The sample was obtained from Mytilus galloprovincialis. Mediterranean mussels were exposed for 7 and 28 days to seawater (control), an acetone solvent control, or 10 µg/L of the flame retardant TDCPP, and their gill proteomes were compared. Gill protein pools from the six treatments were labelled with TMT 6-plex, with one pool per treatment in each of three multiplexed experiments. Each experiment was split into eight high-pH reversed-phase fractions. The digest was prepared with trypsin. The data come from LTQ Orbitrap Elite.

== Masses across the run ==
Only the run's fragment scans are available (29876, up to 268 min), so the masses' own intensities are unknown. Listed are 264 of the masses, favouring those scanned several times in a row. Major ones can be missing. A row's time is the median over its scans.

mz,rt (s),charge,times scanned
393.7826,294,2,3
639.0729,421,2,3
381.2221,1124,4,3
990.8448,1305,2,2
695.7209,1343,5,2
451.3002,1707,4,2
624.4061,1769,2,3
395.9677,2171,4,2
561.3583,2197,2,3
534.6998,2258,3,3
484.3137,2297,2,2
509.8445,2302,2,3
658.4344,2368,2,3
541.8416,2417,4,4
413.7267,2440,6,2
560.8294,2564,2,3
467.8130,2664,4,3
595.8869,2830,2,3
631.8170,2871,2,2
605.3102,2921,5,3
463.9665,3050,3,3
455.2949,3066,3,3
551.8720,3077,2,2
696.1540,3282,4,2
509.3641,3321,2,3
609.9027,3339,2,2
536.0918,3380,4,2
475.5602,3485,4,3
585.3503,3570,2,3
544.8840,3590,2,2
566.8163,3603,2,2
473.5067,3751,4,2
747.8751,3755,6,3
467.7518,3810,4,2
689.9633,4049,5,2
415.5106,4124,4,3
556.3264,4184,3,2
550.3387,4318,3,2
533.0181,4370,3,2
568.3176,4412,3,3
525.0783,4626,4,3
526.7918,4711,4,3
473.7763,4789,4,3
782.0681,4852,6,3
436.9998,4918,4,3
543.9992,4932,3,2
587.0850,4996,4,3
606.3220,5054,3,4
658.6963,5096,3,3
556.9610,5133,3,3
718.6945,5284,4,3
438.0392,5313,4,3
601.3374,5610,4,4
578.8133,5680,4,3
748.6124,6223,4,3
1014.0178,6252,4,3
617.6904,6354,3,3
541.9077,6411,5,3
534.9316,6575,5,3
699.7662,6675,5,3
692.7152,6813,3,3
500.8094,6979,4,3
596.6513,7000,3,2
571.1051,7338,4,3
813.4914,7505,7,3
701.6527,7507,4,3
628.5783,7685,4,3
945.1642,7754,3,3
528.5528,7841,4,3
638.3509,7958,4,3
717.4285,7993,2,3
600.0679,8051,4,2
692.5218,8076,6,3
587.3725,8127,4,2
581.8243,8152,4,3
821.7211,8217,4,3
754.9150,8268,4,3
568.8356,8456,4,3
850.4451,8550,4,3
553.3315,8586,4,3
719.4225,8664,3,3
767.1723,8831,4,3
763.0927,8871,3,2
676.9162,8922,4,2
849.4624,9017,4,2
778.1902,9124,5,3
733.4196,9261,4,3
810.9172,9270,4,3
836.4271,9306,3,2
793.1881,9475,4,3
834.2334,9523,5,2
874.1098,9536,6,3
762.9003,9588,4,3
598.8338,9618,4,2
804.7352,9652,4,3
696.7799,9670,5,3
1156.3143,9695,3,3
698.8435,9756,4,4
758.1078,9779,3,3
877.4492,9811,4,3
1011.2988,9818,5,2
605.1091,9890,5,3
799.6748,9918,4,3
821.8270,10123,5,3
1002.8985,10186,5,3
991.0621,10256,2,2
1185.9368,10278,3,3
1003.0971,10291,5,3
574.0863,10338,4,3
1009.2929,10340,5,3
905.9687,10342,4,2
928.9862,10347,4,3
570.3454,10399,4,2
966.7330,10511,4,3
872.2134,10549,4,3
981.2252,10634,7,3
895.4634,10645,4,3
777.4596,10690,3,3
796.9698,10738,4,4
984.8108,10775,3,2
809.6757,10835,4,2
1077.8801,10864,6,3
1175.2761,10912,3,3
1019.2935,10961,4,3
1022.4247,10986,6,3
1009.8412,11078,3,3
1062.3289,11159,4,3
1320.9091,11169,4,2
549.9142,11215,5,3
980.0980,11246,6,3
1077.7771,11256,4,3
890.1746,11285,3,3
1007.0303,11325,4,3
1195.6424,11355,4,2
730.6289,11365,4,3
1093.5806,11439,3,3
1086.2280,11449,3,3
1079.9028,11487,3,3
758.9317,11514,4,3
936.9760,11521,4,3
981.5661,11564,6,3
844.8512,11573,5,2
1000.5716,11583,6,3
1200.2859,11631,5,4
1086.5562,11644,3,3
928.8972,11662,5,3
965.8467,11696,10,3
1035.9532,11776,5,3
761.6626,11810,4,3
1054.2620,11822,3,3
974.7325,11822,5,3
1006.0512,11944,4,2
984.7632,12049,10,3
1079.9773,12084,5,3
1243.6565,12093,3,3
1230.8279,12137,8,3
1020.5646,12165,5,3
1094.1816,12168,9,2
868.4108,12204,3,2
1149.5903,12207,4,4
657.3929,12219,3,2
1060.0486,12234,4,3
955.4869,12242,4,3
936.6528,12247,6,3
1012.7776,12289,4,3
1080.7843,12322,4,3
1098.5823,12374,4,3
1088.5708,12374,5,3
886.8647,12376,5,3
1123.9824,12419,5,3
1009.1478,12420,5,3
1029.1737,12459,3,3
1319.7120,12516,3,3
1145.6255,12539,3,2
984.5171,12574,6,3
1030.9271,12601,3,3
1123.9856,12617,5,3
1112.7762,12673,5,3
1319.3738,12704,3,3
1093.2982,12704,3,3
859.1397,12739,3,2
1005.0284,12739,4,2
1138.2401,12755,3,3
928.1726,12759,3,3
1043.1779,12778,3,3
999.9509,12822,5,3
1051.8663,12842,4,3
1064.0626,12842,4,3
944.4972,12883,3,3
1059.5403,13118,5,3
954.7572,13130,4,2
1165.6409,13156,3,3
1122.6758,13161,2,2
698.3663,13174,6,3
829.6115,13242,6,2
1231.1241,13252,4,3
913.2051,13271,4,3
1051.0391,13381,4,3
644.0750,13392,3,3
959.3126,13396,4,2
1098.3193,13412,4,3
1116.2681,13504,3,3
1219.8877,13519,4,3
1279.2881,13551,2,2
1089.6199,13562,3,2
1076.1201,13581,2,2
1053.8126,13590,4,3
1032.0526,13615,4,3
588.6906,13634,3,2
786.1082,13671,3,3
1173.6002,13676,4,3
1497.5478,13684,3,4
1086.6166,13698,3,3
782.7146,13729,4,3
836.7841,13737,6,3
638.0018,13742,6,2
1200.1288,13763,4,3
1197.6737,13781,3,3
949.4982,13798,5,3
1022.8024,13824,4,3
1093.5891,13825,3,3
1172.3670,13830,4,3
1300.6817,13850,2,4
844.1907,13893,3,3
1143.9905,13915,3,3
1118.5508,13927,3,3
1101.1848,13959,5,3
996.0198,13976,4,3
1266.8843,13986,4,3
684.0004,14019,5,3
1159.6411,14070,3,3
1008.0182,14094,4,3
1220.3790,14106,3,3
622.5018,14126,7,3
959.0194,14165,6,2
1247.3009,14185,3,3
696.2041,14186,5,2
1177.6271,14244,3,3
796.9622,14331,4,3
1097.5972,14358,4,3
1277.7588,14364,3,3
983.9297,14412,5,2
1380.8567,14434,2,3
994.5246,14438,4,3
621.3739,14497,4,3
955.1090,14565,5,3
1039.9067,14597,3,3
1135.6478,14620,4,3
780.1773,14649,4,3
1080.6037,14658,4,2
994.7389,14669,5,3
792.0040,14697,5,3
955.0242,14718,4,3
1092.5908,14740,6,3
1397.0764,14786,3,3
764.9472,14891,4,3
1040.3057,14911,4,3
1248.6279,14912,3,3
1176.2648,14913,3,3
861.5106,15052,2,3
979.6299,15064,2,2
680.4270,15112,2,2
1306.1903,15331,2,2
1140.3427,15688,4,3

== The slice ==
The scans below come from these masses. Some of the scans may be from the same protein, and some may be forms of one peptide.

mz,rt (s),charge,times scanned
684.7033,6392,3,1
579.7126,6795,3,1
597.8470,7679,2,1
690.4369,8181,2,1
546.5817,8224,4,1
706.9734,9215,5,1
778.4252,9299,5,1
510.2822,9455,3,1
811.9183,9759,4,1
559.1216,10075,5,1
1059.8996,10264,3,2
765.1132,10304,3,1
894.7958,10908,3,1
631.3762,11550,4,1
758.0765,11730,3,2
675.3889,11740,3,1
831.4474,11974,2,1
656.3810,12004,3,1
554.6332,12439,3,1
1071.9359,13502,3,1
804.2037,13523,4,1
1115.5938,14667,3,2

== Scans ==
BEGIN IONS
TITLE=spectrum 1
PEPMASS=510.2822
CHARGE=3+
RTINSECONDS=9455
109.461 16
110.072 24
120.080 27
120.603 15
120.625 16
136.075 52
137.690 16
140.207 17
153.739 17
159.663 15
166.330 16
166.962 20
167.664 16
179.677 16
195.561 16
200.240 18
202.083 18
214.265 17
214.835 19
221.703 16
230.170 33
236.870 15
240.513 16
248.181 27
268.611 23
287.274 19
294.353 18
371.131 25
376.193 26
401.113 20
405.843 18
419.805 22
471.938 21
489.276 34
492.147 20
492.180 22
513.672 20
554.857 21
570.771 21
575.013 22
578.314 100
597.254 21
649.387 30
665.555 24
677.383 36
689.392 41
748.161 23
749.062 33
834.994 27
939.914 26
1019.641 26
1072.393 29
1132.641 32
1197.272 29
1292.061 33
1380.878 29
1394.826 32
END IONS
Candidate: (+229.16)-SFNVYSIISNR
Match confidence: secure
From: TLDc domain-containing protein (MGAL_10B090142, A0A8B6D4H3)
Peak labels:
m/z 120.080: immonium F
m/z 136.075: immonium Y
m/z 230.170: tag ion
m/z 376.193: y3
m/z 489.276: y4
m/z 578.314: b3
m/z 649.387: a4
m/z 677.383: b4
m/z 689.392: y6

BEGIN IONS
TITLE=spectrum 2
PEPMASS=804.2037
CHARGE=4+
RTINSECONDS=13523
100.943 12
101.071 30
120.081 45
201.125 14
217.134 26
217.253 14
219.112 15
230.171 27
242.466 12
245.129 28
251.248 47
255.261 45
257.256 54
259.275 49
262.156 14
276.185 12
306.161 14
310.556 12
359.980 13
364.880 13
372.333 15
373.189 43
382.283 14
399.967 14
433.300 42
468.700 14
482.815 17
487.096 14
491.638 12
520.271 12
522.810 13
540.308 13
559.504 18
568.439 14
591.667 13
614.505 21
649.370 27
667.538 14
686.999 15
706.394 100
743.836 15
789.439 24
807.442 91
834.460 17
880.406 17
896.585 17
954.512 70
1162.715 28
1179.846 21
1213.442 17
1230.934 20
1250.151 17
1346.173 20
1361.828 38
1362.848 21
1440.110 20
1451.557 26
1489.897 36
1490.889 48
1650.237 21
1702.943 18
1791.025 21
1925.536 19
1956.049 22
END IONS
Candidate: (+229.16)-K(+229.16)IQWFLSQPFQVAEVFTGSEGK(+229.16)
Match confidence: probable
From: ATP synthase subunit beta (MGAL_10B034457, A0A8B6H7T7)
Peak labels:
m/z 101.071: immonium Q
m/z 120.081: immonium F
m/z 230.171: tag ion
m/z 373.189: QPF internal
m/z 433.300: y2
m/z 649.370: y4
m/z 706.394: y5
m/z 789.439: y6-H2O
m/z 807.442: y6
m/z 954.512: y7
m/z 1361.828: b7
m/z 1489.897: b8
m/z 1490.889: b8 13C

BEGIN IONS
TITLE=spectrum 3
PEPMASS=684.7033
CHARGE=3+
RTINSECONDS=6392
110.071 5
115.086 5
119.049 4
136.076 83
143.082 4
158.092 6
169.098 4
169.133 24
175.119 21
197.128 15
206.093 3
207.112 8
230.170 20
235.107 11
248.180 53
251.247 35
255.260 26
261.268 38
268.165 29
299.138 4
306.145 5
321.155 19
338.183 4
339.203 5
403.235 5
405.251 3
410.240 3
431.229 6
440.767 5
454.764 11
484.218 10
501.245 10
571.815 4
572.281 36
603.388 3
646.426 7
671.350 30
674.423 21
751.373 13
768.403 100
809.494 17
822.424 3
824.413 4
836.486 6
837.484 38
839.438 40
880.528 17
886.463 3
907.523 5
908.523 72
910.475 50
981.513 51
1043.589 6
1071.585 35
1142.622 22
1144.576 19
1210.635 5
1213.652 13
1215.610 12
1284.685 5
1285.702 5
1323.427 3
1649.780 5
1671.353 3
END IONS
Candidate: no confident match

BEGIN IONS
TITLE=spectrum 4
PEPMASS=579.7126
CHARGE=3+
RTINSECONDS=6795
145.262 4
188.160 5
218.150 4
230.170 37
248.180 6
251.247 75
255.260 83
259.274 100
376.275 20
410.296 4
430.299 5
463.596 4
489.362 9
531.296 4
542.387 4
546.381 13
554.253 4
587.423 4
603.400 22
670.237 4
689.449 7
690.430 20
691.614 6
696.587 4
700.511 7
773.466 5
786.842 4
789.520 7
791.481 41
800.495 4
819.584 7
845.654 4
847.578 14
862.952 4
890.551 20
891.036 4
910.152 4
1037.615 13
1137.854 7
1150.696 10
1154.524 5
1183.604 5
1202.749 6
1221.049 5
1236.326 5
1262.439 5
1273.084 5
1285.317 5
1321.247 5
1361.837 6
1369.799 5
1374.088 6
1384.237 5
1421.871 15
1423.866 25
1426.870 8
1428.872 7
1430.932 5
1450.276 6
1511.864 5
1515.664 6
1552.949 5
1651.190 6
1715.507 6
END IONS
Candidate: (+229.16)-K(+229.16)LFVTSGGLK(+229.16)
Match confidence: secure
From: Sperm-associated antigen 6 (MGAL_10B072896, A0A8B6GL71)
Peak labels:
m/z 230.170: tag ion
m/z 376.275: y1
m/z 489.362: y2
m/z 546.381: y3
m/z 587.423: b1
m/z 603.400: y4
m/z 690.430: y5
m/z 700.511: b2
m/z 773.466: y6-H2O
m/z 791.481: y6
m/z 819.584: a3
m/z 847.578: b3
m/z 890.551: y7
m/z 1037.615: y8
m/z 1150.696: y9
m/z 1361.837: b9

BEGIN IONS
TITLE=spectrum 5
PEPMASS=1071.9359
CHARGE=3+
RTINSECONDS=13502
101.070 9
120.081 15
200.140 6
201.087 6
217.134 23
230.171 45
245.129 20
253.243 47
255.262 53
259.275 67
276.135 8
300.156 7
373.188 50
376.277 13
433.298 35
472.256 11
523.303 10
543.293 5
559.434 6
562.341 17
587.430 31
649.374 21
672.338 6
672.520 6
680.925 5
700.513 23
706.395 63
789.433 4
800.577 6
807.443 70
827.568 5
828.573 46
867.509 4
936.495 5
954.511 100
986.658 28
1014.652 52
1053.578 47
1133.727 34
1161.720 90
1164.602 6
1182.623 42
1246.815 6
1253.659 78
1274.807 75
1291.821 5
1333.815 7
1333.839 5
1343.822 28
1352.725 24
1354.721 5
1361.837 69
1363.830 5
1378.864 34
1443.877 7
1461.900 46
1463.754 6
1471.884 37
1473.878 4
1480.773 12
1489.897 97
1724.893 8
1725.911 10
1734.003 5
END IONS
The same neutral mass as scan 2, in a different charge state and at about the same time. Shared peaks include that scan's b7, b8, y2, y4, y5, y6 and y7.
Candidate: (+229.16)-K(+229.16)IQWFLSQPFQVAEVFTGSEGK(+229.16)
Match confidence: secure
From: ATP synthase subunit beta (MGAL_10B034457, A0A8B6H7T7)
Peak labels:
m/z 101.070: immonium Q
m/z 120.081: immonium F
m/z 201.087: AE internal
m/z 217.134: PF-CO internal
m/z 230.171: tag ion
m/z 245.129: PF internal
m/z 276.135: FQ internal
m/z 300.156: VAE internal
m/z 373.188: QPF internal
m/z 376.277: y1
m/z 433.298: y2
m/z 472.256: PFQV internal
m/z 543.293: PFQVA internal
m/z 559.434: a1
m/z 562.341: y3
m/z 587.430: b1
m/z 649.374: y4
m/z 672.338: PFQVAE internal
m/z 672.520: a2
m/z 700.513: b2
m/z 706.395: y5
m/z 789.433: y6-H2O
m/z 800.577: a3
m/z 807.443: y6
m/z 828.573: b3
m/z 867.509: b10(2+)
m/z 936.495: y7-H2O
m/z 954.511: y7
m/z 986.658: a4
m/z 1014.652: b4
m/z 1053.578: y8
m/z 1133.727: a5
m/z 1161.720: b5
m/z 1164.602: y9-H2O
m/z 1182.623: y9
m/z 1246.815: a6
m/z 1253.659: y10
m/z 1274.807: b6
m/z 1333.839: a7
m/z 1343.822: b7-H2O
m/z 1352.725: y11
m/z 1361.837: b7
m/z 1461.900: a8
m/z 1463.754: y12-NH3
m/z 1471.884: b8-H2O
m/z 1489.897: b8
m/z 1734.003: b10

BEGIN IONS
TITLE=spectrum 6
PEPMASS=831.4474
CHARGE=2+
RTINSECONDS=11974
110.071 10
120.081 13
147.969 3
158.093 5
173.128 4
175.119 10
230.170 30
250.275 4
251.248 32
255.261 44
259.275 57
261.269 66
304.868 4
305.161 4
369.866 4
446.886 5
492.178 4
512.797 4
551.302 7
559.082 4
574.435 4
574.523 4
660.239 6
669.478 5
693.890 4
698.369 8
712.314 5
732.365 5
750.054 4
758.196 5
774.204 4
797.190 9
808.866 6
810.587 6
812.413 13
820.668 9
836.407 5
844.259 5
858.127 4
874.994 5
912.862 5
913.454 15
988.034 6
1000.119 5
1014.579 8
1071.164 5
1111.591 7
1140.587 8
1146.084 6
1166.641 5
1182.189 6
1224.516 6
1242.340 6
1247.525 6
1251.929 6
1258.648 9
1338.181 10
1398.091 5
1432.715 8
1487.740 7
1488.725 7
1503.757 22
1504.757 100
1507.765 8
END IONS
Candidate: (+229.16)-SSFFNTLNSLFR
Match confidence: uncertain
Could also be: (+229.16)-SSFFNTINSIFR [outside chance]
The I/L forms fit the peaks equally well.
From: TLDc domain-containing protein (MGAL_10B090142, A0A8B6D4H3)
Peak labels for the first candidate:
m/z 120.081: immonium F
m/z 158.093: y1-NH3
m/z 175.119: y1
m/z 230.170: tag ion
m/z 305.161: y2-NH3
m/z 551.302: b3
m/z 698.369: b4
m/z 812.413: b5
m/z 913.454: b6
m/z 1111.591: y9
m/z 1140.587: b8
m/z 1258.648: y10

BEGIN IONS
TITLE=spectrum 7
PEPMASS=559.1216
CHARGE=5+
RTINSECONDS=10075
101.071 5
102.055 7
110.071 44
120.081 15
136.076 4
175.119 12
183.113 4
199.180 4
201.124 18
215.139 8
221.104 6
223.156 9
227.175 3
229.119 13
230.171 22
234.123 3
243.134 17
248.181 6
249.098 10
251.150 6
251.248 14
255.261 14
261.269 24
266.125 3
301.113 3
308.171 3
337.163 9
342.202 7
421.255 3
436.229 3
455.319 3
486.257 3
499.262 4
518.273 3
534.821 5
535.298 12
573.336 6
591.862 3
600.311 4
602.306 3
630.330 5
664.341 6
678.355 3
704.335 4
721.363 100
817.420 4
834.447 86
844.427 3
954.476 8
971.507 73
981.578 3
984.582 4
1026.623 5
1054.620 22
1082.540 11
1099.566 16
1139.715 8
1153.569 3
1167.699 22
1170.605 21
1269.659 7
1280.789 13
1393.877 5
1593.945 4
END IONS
Candidate: VENRTPK(+229.16)LILEVAQHLGENFVR
Match confidence: secure
From: ATP synthase subunit beta (MGAL_10B034457, A0A8B6H7T7)
Peak labels:
m/z 101.071: immonium Q
m/z 102.055: immonium E
m/z 110.071: immonium H
m/z 120.081: immonium F
m/z 175.119: y1
m/z 199.180: LI-CO internal
m/z 201.124: a2
m/z 215.139: LE-CO internal
m/z 223.156: HL-CO internal
m/z 227.175: LI internal
m/z 229.119: b2
m/z 230.171: tag ion
m/z 243.134: LE internal
m/z 251.150: HL internal
m/z 266.125: QH internal
m/z 301.113: GEN internal
m/z 308.171: HLG internal
m/z 337.163: AQH internal
m/z 342.202: LEV internal
m/z 421.255: y3
m/z 436.229: VAQH internal
m/z 455.319: PK(+229.16) internal
m/z 486.257: y8(2+)
m/z 499.262: b4
m/z 518.273: y4-NH3
m/z 535.298: y4
m/z 600.311: b5
m/z 664.341: y5
m/z 704.335: y6-NH3
m/z 721.363: y6
m/z 817.420: y7-NH3
m/z 834.447: y7
m/z 954.476: y8-NH3
m/z 971.507: y8
m/z 1026.623: a7
m/z 1054.620: b7
m/z 1082.540: y9-NH3
m/z 1099.566: y9
m/z 1139.715: a8
m/z 1153.569: y10-NH3
m/z 1167.699: b8
m/z 1170.605: y10
m/z 1269.659: y11
m/z 1280.789: b9
m/z 1393.877: b10

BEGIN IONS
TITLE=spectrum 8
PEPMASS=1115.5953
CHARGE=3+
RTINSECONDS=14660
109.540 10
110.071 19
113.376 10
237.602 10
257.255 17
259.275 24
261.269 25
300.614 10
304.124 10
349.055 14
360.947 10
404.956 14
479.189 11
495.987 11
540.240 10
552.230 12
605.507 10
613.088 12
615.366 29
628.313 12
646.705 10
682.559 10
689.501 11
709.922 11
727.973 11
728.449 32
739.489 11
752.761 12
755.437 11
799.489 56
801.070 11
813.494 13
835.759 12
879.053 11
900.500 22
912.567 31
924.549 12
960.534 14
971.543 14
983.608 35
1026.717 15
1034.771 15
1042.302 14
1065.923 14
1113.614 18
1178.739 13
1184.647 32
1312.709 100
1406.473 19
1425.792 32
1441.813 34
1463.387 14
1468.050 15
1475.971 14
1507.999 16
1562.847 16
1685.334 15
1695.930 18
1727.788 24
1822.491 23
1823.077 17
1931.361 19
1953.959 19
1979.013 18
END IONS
Candidate: (+229.16)-GVTQLAIALSEEPEDHIQAAAAWALGQIGR
Match confidence: probable
From: Sperm-associated antigen 6 (MGAL_10B072896, A0A8B6GL71)
Peak labels:
m/z 110.071: immonium H
m/z 479.189: PEDH internal
m/z 615.366: b4
m/z 728.449: b5
m/z 799.489: b6
m/z 900.500: y8
m/z 912.567: b7
m/z 971.543: y9
m/z 983.608: b8
m/z 1113.614: y11
m/z 1184.647: y12
m/z 1312.709: y13
m/z 1425.792: y14
m/z 1441.813: b12
m/z 1562.847: y15

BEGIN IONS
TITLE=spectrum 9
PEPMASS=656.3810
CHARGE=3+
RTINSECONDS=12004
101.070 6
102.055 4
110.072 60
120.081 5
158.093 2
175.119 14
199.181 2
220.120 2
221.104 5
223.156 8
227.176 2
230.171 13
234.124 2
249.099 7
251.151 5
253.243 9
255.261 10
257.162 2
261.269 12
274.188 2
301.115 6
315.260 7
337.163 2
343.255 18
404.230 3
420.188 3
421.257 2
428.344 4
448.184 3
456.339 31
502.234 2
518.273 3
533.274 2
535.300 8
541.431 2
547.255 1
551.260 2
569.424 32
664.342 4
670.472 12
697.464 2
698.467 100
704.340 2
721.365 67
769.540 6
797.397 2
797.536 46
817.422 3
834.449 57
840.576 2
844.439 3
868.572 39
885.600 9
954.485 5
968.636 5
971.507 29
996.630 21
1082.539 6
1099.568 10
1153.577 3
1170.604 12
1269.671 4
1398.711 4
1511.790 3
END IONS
Compared with scan 7, this peptide measures about 824.45 Da lighter. Shared peaks include scan 7's y4, y5, y6, y7, y8, y9, y10 and y11. Shifted by that mass: scan 7's b8 to 343.255 (b1 here), b9 to 456.339 (b2 here), b10 to 569.424 (b3 here).
Candidate: (+229.16)-LILEVAQHLGENFVR
Match confidence: secure
From: ATP synthase subunit beta (MGAL_10B034457, A0A8B6H7T7)
Peak labels:
m/z 101.070: immonium Q
m/z 102.055: immonium E
m/z 110.072: immonium H
m/z 120.081: immonium F
m/z 158.093: y1-NH3
m/z 175.119: y1
m/z 199.181: IL-CO internal
m/z 223.156: HL-CO internal
m/z 227.176: IL internal
m/z 230.171: tag ion
m/z 251.151: HL internal
m/z 257.162: y2-NH3
m/z 274.188: y2
m/z 301.115: GEN internal
m/z 315.260: a1
m/z 337.163: AQH internal
m/z 343.255: b1
m/z 404.230: y3-NH3
m/z 421.257: y3
m/z 428.344: a2
m/z 448.184: GENF internal
m/z 456.339: b2
m/z 518.273: y4-NH3
m/z 535.300: y4
m/z 541.431: a3
m/z 569.424: b3
m/z 664.342: y5
m/z 670.472: a4
m/z 698.467: b4
m/z 704.340: y6-NH3
m/z 721.365: y6
m/z 769.540: a5
m/z 797.536: b5
m/z 817.422: y7-NH3
m/z 834.449: y7
m/z 840.576: a6
m/z 868.572: b6
m/z 954.485: y8-NH3
m/z 968.636: a7
m/z 971.507: y8
m/z 996.630: b7
m/z 1082.539: y9-NH3
m/z 1099.568: y9
m/z 1153.577: y10-NH3
m/z 1170.604: y10
m/z 1269.671: y11
m/z 1398.711: y12
m/z 1511.790: y13

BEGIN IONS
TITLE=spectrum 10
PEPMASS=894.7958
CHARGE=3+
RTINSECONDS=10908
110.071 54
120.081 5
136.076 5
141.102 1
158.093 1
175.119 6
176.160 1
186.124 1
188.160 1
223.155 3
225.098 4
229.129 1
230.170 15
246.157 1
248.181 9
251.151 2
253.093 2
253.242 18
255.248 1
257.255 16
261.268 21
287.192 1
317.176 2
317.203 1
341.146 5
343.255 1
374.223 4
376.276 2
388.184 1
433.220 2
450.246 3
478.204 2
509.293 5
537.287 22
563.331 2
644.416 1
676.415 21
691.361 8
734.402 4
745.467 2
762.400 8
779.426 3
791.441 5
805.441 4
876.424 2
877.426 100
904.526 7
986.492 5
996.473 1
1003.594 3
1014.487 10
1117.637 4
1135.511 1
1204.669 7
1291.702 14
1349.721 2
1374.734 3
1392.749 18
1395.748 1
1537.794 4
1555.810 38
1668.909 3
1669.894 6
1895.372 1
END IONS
Candidate: (+229.16)-GSYPGADHIYTSSNVLDIIGFAR
Match confidence: secure
From: a variant or close relative of Beta-hexosaminidase (MGAL_10B046843, A0A8B6FAD1)
Peak labels:
m/z 110.071: immonium H
m/z 120.081: immonium F
m/z 136.076: immonium Y
m/z 158.093: y1-NH3
m/z 175.119: y1
m/z 223.155: HI-CO internal
m/z 225.098: DH-CO internal
m/z 229.129: y2-NH3
m/z 230.170: tag ion
m/z 246.157: y2
m/z 251.151: HI internal
m/z 253.093: DH internal
m/z 287.192: b1
m/z 341.146: PGAD internal
m/z 374.223: b2
m/z 388.184: SSNV internal
m/z 433.220: y4-NH3
m/z 450.246: y4
m/z 478.204: PGADH internal
m/z 509.293: a3
m/z 537.287: b3
m/z 563.331: y5
m/z 676.415: y6
m/z 691.361: b5
m/z 734.402: a6
m/z 762.400: b6
m/z 791.441: y7
m/z 877.426: b7
m/z 904.526: y8
m/z 986.492: a8
m/z 996.473: b8-H2O
m/z 1003.594: y9
m/z 1014.487: b8
m/z 1117.637: y10
m/z 1204.669: y11
m/z 1291.702: y12
m/z 1374.734: y13-H2O
m/z 1392.749: y13
m/z 1537.794: y14-H2O
m/z 1555.810: y14
m/z 1668.909: y15

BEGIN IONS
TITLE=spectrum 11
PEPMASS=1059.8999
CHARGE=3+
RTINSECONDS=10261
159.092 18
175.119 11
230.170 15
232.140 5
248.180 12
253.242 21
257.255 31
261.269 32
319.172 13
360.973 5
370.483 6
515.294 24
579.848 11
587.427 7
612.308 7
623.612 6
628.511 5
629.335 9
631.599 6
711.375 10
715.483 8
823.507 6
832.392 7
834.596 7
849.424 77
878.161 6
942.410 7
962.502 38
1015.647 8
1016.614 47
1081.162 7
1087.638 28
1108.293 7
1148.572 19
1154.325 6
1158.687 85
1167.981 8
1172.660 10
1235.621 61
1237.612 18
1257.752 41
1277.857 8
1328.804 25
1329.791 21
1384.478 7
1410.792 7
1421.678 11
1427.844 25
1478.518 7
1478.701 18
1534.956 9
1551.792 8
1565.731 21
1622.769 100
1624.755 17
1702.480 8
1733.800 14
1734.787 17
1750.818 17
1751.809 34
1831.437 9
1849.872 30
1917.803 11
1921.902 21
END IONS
Candidate: (+229.16)-K(+229.16)QVSDAAVAVQGSGWSWLGYNPVSGR
Match confidence: secure
From: Superoxide dismutase (MGAL_10B019667, A0A8B6BVT6)
Peak labels:
m/z 159.092: immonium W
m/z 175.119: y1
m/z 230.170: tag ion
m/z 232.140: y2
m/z 319.172: y3
m/z 515.294: y5
m/z 579.848: b7(2+)
m/z 587.427: b1
m/z 612.308: y6-NH3
m/z 629.335: y6
m/z 715.483: b2
m/z 832.392: y8-NH3
m/z 849.424: y8
m/z 962.502: y9
m/z 1016.614: b5
m/z 1087.638: b6
m/z 1148.572: y10
m/z 1158.687: b7
m/z 1235.621: y11
m/z 1257.752: b8
m/z 1328.804: b9
m/z 1421.678: y12
m/z 1427.844: b10
m/z 1478.701: y13
m/z 1565.731: y14
m/z 1622.769: y15
m/z 1733.800: y16-NH3
m/z 1750.818: y16
m/z 1751.809: y16 13C
m/z 1849.872: y17

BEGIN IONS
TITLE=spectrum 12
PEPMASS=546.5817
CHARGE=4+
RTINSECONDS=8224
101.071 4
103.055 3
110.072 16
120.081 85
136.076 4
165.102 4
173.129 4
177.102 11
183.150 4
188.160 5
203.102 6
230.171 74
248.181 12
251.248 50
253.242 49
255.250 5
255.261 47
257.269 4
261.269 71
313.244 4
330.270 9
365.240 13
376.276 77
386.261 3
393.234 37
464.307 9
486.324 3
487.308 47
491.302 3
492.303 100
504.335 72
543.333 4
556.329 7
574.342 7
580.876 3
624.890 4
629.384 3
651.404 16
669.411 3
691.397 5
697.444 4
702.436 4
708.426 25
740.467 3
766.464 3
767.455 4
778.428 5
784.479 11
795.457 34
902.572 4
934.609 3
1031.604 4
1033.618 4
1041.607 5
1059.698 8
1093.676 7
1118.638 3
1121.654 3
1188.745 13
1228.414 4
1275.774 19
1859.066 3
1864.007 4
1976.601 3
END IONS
Candidate: (+229.16)-YVPLK(+229.16)ESISGFQK(+229.16)
Match confidence: secure
From: ATP synthase subunit beta (MGAL_10B034457, A0A8B6H7T7)
Peak labels:
m/z 101.071: immonium Q
m/z 120.081: immonium F
m/z 136.076: immonium Y
m/z 230.171: tag ion
m/z 365.240: a1
m/z 376.276: y1
m/z 393.234: b1
m/z 464.307: a2
m/z 486.324: y2-H2O
m/z 487.308: y2-NH3
m/z 492.303: b2
m/z 504.335: y2
m/z 556.329: K(+229.16)ES-H2O internal
m/z 574.342: K(+229.16)ES internal
m/z 629.384: b7-H2O(2+)
m/z 651.404: y3
m/z 691.397: y4-NH3
m/z 697.444: PLK(+229.16)E internal
m/z 702.436: b4
m/z 708.426: y4
m/z 778.428: y5-NH3
m/z 784.479: PLK(+229.16)ES internal
m/z 795.457: y5
m/z 1059.698: b5
m/z 1188.745: b6
m/z 1275.774: b7

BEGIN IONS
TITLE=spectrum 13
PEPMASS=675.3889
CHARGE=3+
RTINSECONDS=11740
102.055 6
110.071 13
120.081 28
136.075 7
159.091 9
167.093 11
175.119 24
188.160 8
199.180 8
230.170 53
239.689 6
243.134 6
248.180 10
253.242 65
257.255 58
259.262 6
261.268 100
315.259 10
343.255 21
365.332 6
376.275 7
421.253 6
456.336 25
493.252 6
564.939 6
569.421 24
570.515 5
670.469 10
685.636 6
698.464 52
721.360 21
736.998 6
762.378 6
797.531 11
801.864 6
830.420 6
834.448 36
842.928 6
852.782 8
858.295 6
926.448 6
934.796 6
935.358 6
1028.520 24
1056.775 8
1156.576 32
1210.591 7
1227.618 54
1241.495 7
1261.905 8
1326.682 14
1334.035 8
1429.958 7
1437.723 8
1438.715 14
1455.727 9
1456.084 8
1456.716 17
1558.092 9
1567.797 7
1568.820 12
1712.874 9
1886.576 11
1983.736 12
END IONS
Against scan 9, the neutral mass is about 57.02 Da heavier. Recurring here: that scan's b2, b3, b4, b5, y1, y3, y6 and y7. Moved by the same mass: scan 9's y8 to 1028.520, y9 to 1156.576, y10 to 1227.618, y11 to 1326.682, y12 to 1455.727.
Candidate: (+229.16)-LILEVAQH(+57.02)LGENFVR
Match confidence: probable
From: ATP synthase subunit beta (MGAL_10B034457, A0A8B6H7T7)
Peak labels:
m/z 102.055: immonium E
m/z 110.071: immonium H
m/z 120.081: immonium F
m/z 175.119: y1
m/z 230.170: tag ion
m/z 243.134: LE internal
m/z 315.259: a1
m/z 343.255: b1
m/z 421.253: y3
m/z 456.336: b2
m/z 493.252: VAQH(+57.02) internal
m/z 569.421: b3
m/z 670.469: a4
m/z 698.464: b4
m/z 721.360: y6
m/z 797.531: b5
m/z 834.448: y7
m/z 1028.520: y8
m/z 1156.576: y9
m/z 1210.591: y10-NH3
m/z 1227.618: y10
m/z 1326.682: y11
m/z 1437.723: y12-H2O
m/z 1438.715: y12-NH3
m/z 1455.727: y12
m/z 1568.820: y13

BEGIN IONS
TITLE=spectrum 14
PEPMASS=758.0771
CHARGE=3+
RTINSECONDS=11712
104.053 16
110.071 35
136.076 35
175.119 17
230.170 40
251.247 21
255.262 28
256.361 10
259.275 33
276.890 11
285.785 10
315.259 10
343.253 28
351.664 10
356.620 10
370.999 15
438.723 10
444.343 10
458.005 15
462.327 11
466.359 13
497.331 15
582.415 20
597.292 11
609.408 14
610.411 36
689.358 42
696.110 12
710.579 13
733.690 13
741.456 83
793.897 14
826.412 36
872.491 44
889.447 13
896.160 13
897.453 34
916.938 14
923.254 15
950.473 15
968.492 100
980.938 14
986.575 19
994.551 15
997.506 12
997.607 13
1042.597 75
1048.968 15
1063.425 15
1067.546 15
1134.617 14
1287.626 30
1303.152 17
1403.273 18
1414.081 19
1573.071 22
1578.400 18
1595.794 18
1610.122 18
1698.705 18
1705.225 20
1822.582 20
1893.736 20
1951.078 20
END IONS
Candidate: (+229.16)-LPGIMMLGYVAAHSENLAR
Match confidence: secure
From: Sperm-associated antigen 6 (MGAL_10B072896, A0A8B6GL71)
Peak labels:
m/z 104.053: immonium M
m/z 110.071: immonium H
m/z 136.076: immonium Y
m/z 175.119: y1
m/z 230.170: tag ion
m/z 315.259: a1
m/z 343.253: b1
m/z 497.331: b3
m/z 582.415: a4
m/z 610.411: b4
m/z 689.358: y6
m/z 741.456: b5
m/z 826.412: y7
m/z 872.491: b6
m/z 897.453: y8
m/z 950.473: y9-H2O
m/z 968.492: y9
m/z 1042.597: b8
m/z 1067.546: y10
m/z 1287.626: y12

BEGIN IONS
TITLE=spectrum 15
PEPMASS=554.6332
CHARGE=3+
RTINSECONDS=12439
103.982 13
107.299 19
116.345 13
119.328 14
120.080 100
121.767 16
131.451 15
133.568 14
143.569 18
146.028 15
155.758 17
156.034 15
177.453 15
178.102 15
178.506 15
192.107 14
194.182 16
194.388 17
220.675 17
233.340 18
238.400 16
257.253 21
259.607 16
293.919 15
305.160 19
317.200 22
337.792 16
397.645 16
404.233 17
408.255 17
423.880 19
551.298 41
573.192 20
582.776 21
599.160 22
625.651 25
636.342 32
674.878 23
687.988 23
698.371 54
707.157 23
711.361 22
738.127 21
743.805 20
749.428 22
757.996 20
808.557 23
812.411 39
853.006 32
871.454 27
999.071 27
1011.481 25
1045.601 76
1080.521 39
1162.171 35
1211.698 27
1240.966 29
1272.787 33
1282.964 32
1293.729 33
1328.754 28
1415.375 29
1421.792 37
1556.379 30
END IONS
Candidate: (+229.16)-SSFFNTLNSLFR
Match confidence: favoured
Could also be: (+229.16)-SSFFNTINSIFR [outside chance]
The I/L forms fit the peaks equally well.
From: TLDc domain-containing protein (MGAL_10B090142, A0A8B6D4H3)
Peak labels for the first candidate:
m/z 120.080: immonium F
m/z 305.160: y2-NH3
m/z 317.200: b1
m/z 404.233: b2
m/z 551.298: b3
m/z 636.342: y5
m/z 698.371: b4
m/z 749.428: y6
m/z 812.411: b5

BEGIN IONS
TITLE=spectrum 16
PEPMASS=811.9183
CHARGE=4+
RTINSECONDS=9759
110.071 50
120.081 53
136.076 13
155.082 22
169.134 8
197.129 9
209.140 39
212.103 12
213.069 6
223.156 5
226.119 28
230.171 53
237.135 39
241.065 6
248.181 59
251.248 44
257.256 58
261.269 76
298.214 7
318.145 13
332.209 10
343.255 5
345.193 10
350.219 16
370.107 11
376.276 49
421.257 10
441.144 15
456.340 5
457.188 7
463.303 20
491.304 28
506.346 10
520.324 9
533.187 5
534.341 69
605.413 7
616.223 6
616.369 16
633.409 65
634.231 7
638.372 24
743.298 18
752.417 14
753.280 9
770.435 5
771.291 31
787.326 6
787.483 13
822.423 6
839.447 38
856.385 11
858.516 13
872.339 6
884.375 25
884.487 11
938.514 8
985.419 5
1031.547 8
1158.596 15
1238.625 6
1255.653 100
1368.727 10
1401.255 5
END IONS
Candidate: HVILAVPGAFTPGC(+57.02)SMTHLPGYVSNFDK(+229.16)
Match confidence: secure
From: Peroxiredoxin-5 (MGAL_10B088510, A0A8B6GKK6)
Peak labels:
m/z 110.071: immonium H
m/z 120.081: immonium F
m/z 136.076: immonium Y
m/z 155.082: PG internal
m/z 169.134: VP-CO internal
m/z 197.129: VP internal
m/z 209.140: a2
m/z 226.119: PGA internal
m/z 230.171: tag ion
m/z 237.135: b2
m/z 298.214: ILA internal
m/z 318.145: PGY internal
m/z 332.209: b3-H2O
m/z 350.219: b3
m/z 376.276: y1
m/z 457.188: SMTH internal
m/z 463.303: b4
m/z 491.304: y2
m/z 506.346: a5
m/z 533.187: PGC(+57.02)SM internal
m/z 534.341: b5
m/z 605.413: a6
m/z 633.409: b6
m/z 634.231: PGC(+57.02)SMT internal
m/z 638.372: y3
m/z 752.417: y4
m/z 787.483: b8
m/z 822.423: y5-NH3
m/z 839.447: y5
m/z 858.516: b9
m/z 938.514: y6
m/z 1158.596: y8
m/z 1238.625: y9-NH3
m/z 1255.653: y9
m/z 1368.727: y10

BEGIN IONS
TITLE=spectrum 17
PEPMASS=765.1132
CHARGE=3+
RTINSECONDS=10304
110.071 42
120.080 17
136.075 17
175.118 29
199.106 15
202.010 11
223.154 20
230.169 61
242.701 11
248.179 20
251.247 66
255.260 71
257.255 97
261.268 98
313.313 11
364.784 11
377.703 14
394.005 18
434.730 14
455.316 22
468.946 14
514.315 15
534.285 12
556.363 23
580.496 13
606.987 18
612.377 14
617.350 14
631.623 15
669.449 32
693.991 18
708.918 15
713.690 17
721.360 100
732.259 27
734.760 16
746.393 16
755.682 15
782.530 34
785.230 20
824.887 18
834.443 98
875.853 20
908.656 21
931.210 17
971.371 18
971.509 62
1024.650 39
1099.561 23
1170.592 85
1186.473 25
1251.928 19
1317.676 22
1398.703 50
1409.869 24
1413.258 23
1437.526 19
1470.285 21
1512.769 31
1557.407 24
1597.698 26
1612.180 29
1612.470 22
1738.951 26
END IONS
Compared with scan 13, this peptide measures about 269.17 Da heavier. Recurring here: scan 13's y1, y6 and y7.
Candidate: TPK(+229.16)LILEVAQHLGENFVR
Match confidence: secure
From: ATP synthase subunit beta (MGAL_10B034457, A0A8B6H7T7)
Peak labels:
m/z 110.071: immonium H
m/z 120.080: immonium F
m/z 175.118: y1
m/z 199.106: b2
m/z 230.169: tag ion
m/z 556.363: b3
m/z 669.449: b4
m/z 721.360: y6
m/z 782.530: b5
m/z 834.443: y7
m/z 971.509: y8
m/z 1024.650: b7
m/z 1099.561: y9
m/z 1170.592: y10
m/z 1398.703: y12

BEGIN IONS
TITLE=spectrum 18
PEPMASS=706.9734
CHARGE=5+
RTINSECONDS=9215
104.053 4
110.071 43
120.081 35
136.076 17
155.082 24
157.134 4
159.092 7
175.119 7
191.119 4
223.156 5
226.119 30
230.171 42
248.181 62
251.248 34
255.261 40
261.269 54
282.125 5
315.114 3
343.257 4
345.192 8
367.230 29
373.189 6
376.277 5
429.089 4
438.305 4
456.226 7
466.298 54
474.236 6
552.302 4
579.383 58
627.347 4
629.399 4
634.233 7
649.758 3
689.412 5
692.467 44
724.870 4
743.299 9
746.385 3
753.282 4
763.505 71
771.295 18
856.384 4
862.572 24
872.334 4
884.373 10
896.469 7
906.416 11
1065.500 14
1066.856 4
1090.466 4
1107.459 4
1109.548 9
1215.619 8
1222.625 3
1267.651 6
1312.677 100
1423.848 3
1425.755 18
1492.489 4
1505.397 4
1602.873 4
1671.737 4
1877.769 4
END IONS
Candidate: (+229.16)-HVILAVPGAFTPGC(+57.02)SMTHLPGYVSNFD(+57.02)K(+229.16)
Match confidence: outside chance
From: Peroxiredoxin-5 (MGAL_10B088510, A0A8B6GKK6), if the peptide is right
Peak labels:
m/z 104.053: immonium M
m/z 110.071: immonium H
m/z 120.081: immonium F
m/z 136.076: immonium Y
m/z 155.082: PG internal
m/z 226.119: PGA internal
m/z 230.171: tag ion
m/z 315.114: PGC(+57.02) internal
m/z 367.230: b1
m/z 373.189: PGAF internal
m/z 376.277: y1
m/z 438.305: a2
m/z 466.298: b2
m/z 474.236: PGAFT internal
m/z 579.383: b3
m/z 634.233: PGC(+57.02)SMT internal
m/z 692.467: b4
m/z 763.505: b5
m/z 862.572: b6
m/z 896.469: y5
m/z 1215.619: y8
m/z 1312.677: y9
m/z 1425.755: y10

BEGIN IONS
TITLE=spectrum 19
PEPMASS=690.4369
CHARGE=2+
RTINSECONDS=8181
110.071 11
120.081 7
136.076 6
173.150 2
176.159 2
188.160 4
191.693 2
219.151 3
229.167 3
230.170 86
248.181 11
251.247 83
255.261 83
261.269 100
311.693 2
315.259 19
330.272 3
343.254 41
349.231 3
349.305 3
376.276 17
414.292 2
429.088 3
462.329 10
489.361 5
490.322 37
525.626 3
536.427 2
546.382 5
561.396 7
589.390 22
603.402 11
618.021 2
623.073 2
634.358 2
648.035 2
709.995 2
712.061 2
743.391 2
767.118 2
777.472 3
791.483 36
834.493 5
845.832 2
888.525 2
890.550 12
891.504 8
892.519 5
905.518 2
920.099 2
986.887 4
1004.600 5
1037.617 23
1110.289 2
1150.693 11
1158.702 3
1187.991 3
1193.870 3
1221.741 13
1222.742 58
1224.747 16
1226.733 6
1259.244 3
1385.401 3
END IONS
Relative to scan 4, this peptide measures about 357.26 Da lighter. Recurring here: scan 4's y1, y2, y3, y4, y6, y7 and y8. Moved by the same mass: that scan's b2 to 343.254 (b1 here), b3 to 490.322 (b2 here), b9 to 1004.600 (b8 here).
Candidate: (+229.16)-LFVTSGGLK(+229.16)
Match confidence: secure
From: Sperm-associated antigen 6 (MGAL_10B072896, A0A8B6GL71)
Peak labels:
m/z 120.081: immonium F
m/z 230.170: tag ion
m/z 315.259: a1
m/z 343.254: b1
m/z 376.276: y1
m/z 462.329: a2
m/z 489.361: y2
m/z 490.322: b2
m/z 546.382: y3
m/z 561.396: a3
m/z 589.390: b3
m/z 603.402: y4
m/z 777.472: b5
m/z 791.483: y6
m/z 834.493: b6
m/z 890.550: y7
m/z 1004.600: b8
m/z 1037.617: y8

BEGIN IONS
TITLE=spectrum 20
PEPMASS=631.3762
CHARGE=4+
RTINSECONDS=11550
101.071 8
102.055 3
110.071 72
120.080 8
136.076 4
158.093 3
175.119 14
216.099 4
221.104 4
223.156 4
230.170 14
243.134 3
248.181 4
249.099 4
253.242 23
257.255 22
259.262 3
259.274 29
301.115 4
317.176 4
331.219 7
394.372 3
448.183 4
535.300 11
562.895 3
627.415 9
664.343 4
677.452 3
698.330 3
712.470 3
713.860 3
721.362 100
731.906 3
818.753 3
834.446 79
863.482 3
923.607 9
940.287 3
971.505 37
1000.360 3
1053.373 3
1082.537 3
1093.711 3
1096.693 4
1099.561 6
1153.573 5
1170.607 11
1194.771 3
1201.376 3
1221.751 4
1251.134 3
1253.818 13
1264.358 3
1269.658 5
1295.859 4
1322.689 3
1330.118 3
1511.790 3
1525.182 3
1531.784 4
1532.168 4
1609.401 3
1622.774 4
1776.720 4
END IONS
Relative to scan 17, this peptide measures about 229.16 Da heavier. The peaks in common include that scan's y1, y6, y7, y8, y9 and y10. Moved by the same mass: scan 17's b7 to 1253.818.
Candidate: (+229.16)-TPK(+229.16)LILEVAQHLGENFVR
Match confidence: secure
From: ATP synthase subunit beta (MGAL_10B034457, A0A8B6H7T7)
Peak labels:
m/z 101.071: immonium Q
m/z 102.055: immonium E
m/z 110.071: immonium H
m/z 120.080: immonium F
m/z 158.093: y1-NH3
m/z 175.119: y1
m/z 230.170: tag ion
m/z 243.134: LE internal
m/z 301.115: GEN internal
m/z 331.219: b1
m/z 448.183: GENF internal
m/z 535.300: y4
m/z 562.895: b6(2+)
m/z 627.415: b7(2+)
m/z 664.343: y5
m/z 712.470: b9(2+)
m/z 721.362: y6
m/z 834.446: y7
m/z 923.607: PK(+229.16)LILE internal
m/z 971.505: y8
m/z 1082.537: y9-NH3
m/z 1099.561: y9
m/z 1153.573: y10-NH3
m/z 1170.607: y10
m/z 1253.818: b7
m/z 1269.658: y11
m/z 1511.790: y13

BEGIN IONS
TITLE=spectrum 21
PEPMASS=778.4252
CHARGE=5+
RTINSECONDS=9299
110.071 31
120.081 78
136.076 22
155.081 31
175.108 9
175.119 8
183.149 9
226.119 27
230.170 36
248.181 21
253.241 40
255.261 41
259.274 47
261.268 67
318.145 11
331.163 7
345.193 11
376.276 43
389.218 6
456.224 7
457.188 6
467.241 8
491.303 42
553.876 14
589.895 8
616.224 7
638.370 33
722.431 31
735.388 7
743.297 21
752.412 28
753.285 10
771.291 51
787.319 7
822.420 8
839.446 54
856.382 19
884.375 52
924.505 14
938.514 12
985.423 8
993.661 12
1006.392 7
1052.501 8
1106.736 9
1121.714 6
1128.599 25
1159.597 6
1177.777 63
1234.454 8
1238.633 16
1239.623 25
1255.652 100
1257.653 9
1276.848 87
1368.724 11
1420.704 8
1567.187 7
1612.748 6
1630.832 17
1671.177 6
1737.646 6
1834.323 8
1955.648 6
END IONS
Relative to scan 16, the neutral mass is about 643.45 Da heavier. Shared peaks include that scan's y1, y2, y3, y4, y5, y6, y9 and y10. Shifted by that mass: that scan's b3 to 993.661 (b5 here), b4 to 1106.736 (b6 here), b5 to 1177.777 (b7 here), b6 to 1276.848 (b8 here).
Candidate: (+229.16)-GK(+229.16)HVILAVPGAFTPGC(+57.02)SMTHLPGYVSNFDK(+229.16)
Match confidence: probable
From: Peroxiredoxin-5 (MGAL_10B088510, A0A8B6GKK6)
Peak labels:
m/z 110.071: immonium H
m/z 120.081: immonium F
m/z 136.076: immonium Y
m/z 155.081: PG internal
m/z 226.119: PGA internal
m/z 230.170: tag ion
m/z 318.145: PGY internal
m/z 376.276: y1
m/z 457.188: SMTH internal
m/z 491.303: y2
m/z 553.876: b6(2+)
m/z 638.370: y3
m/z 735.388: y4-NH3
m/z 752.412: y4
m/z 822.420: y5-NH3
m/z 839.446: y5
m/z 938.514: y6
m/z 993.661: b5
m/z 1106.736: b6
m/z 1177.777: b7
m/z 1238.633: y9-NH3
m/z 1255.652: y9
m/z 1276.848: b8
m/z 1368.724: y10

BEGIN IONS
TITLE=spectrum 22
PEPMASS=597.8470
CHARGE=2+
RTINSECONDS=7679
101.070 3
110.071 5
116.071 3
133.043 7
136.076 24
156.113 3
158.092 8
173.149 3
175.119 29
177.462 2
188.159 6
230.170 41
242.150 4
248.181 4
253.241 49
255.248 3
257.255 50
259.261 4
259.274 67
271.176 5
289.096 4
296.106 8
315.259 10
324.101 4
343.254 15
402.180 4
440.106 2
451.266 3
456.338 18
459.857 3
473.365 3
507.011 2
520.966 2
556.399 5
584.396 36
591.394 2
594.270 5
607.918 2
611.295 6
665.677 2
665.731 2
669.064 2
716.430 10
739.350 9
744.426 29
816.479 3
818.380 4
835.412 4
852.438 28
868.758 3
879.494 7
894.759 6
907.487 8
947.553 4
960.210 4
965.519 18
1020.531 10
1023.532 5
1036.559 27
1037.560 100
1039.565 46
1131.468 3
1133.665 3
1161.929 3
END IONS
Candidate: (+229.16)-LLQC(+57.02)YLR
Match confidence: secure
From: Sperm-associated antigen 6 (MGAL_10B072896, A0A8B6GL71)
Peak labels:
m/z 101.070: immonium Q
m/z 133.043: immonium C(cam)
m/z 136.076: immonium Y
m/z 158.092: y1-NH3
m/z 175.119: y1
m/z 230.170: tag ion
m/z 271.176: y2-NH3
m/z 315.259: a1
m/z 343.254: b1
m/z 402.180: LQC(+57.02) internal
m/z 451.266: y3
m/z 456.338: b2
m/z 556.399: a3
m/z 584.396: b3
m/z 594.270: y4-NH3
m/z 611.295: y4
m/z 716.430: a4
m/z 739.350: y5
m/z 744.426: b4
m/z 835.412: y6-NH3
m/z 852.438: y6
m/z 879.494: a5
m/z 907.487: b5

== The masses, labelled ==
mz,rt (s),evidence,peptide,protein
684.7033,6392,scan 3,not assigned,-
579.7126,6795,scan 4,(+229.16)-K(+229.16)LFVTSGGLK(+229.16),Sperm-associated antigen 6 (A0A8B6GL71)
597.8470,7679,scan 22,(+229.16)-LLQC(+57.02)YLR,Sperm-associated antigen 6 (A0A8B6GL71)
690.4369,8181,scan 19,(+229.16)-LFVTSGGLK(+229.16),Sperm-associated antigen 6 (A0A8B6GL71)
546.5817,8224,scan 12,(+229.16)-YVPLK(+229.16)ESISGFQK(+229.16),ATP synthase subunit beta (A0A8B6H7T7)
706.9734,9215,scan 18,(+229.16)-HVILAVPGAFTPGC(+57.02)SMTHLPGYVSNFD(+57.02)K(+229.16) (only a guess),"Peroxiredoxin-5 (A0A8B6GKK6), if the peptide is right"
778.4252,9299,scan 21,(+229.16)-GK(+229.16)HVILAVPGAFTPGC(+57.02)SMTHLPGYVSNFDK(+229.16),Peroxiredoxin-5 (A0A8B6GKK6)
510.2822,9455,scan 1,(+229.16)-SFNVYSIISNR,TLDc domain-containing protein (A0A8B6D4H3)
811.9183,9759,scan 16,HVILAVPGAFTPGC(+57.02)SMTHLPGYVSNFDK(+229.16),Peroxiredoxin-5 (A0A8B6GKK6)
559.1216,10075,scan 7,VENRTPK(+229.16)LILEVAQHLGENFVR,ATP synthase subunit beta (A0A8B6H7T7)
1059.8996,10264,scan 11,(+229.16)-K(+229.16)QVSDAAVAVQGSGWSWLGYNPVSGR,Superoxide dismutase (A0A8B6BVT6)
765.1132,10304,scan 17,TPK(+229.16)LILEVAQHLGENFVR,ATP synthase subunit beta (A0A8B6H7T7)
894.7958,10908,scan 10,(+229.16)-GSYPGADHIYTSSNVLDIIGFAR,a variant or close relative of Beta-hexosaminidase (A0A8B6FAD1)
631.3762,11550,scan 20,(+229.16)-TPK(+229.16)LILEVAQHLGENFVR,ATP synthase subunit beta (A0A8B6H7T7)
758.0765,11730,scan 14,(+229.16)-LPGIMMLGYVAAHSENLAR,Sperm-associated antigen 6 (A0A8B6GL71)
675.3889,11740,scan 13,(+229.16)-LILEVAQH(+57.02)LGENFVR,ATP synthase subunit beta (A0A8B6H7T7)
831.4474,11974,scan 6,(+229.16)-SSFFNTLNSLFR (I or L uncertain),TLDc domain-containing protein (A0A8B6D4H3)
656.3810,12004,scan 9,(+229.16)-LILEVAQHLGENFVR,ATP synthase subunit beta (A0A8B6H7T7)
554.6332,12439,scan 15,(+229.16)-SSFFNTLNSLFR (I or L uncertain),TLDc domain-containing protein (A0A8B6D4H3)
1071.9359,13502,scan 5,(+229.16)-K(+229.16)IQWFLSQPFQVAEVFTGSEGK(+229.16),ATP synthase subunit beta (A0A8B6H7T7)
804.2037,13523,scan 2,(+229.16)-K(+229.16)IQWFLSQPFQVAEVFTGSEGK(+229.16),ATP synthase subunit beta (A0A8B6H7T7)
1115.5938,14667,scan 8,(+229.16)-GVTQLAIALSEEPEDHIQAAAAWALGQIGR,Sperm-associated antigen 6 (A0A8B6GL71)

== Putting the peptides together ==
- Scans 1, 6 and 15: 2 peptides of TLDc domain-containing protein (MGAL_10B090142, A0A8B6D4H3). These scans cover residues 241-252 and 271-281 of its 484 residues.
- Scans 2, 5, 7, 9, 12, 13, 17 and 20: 5 peptides of ATP synthase subunit beta (MGAL_10B034457, A0A8B6H7T7). These scans cover residues 114-135 and 485-519 of its 554 residues.
- Scans 4, 8, 14, 19 and 22: 5 peptides of Sperm-associated antigen 6 (MGAL_10B072896, A0A8B6GL71). These scans cover residues 311-329, 336-365, 383-389 and 448-457 of its 507 residues.
- Scans 16 and 21: 2 peptides of Peroxiredoxin-5 (MGAL_10B088510, A0A8B6GKK6). These scans cover residues 63-92 of its 190 residues. Scan 18 may belong here too.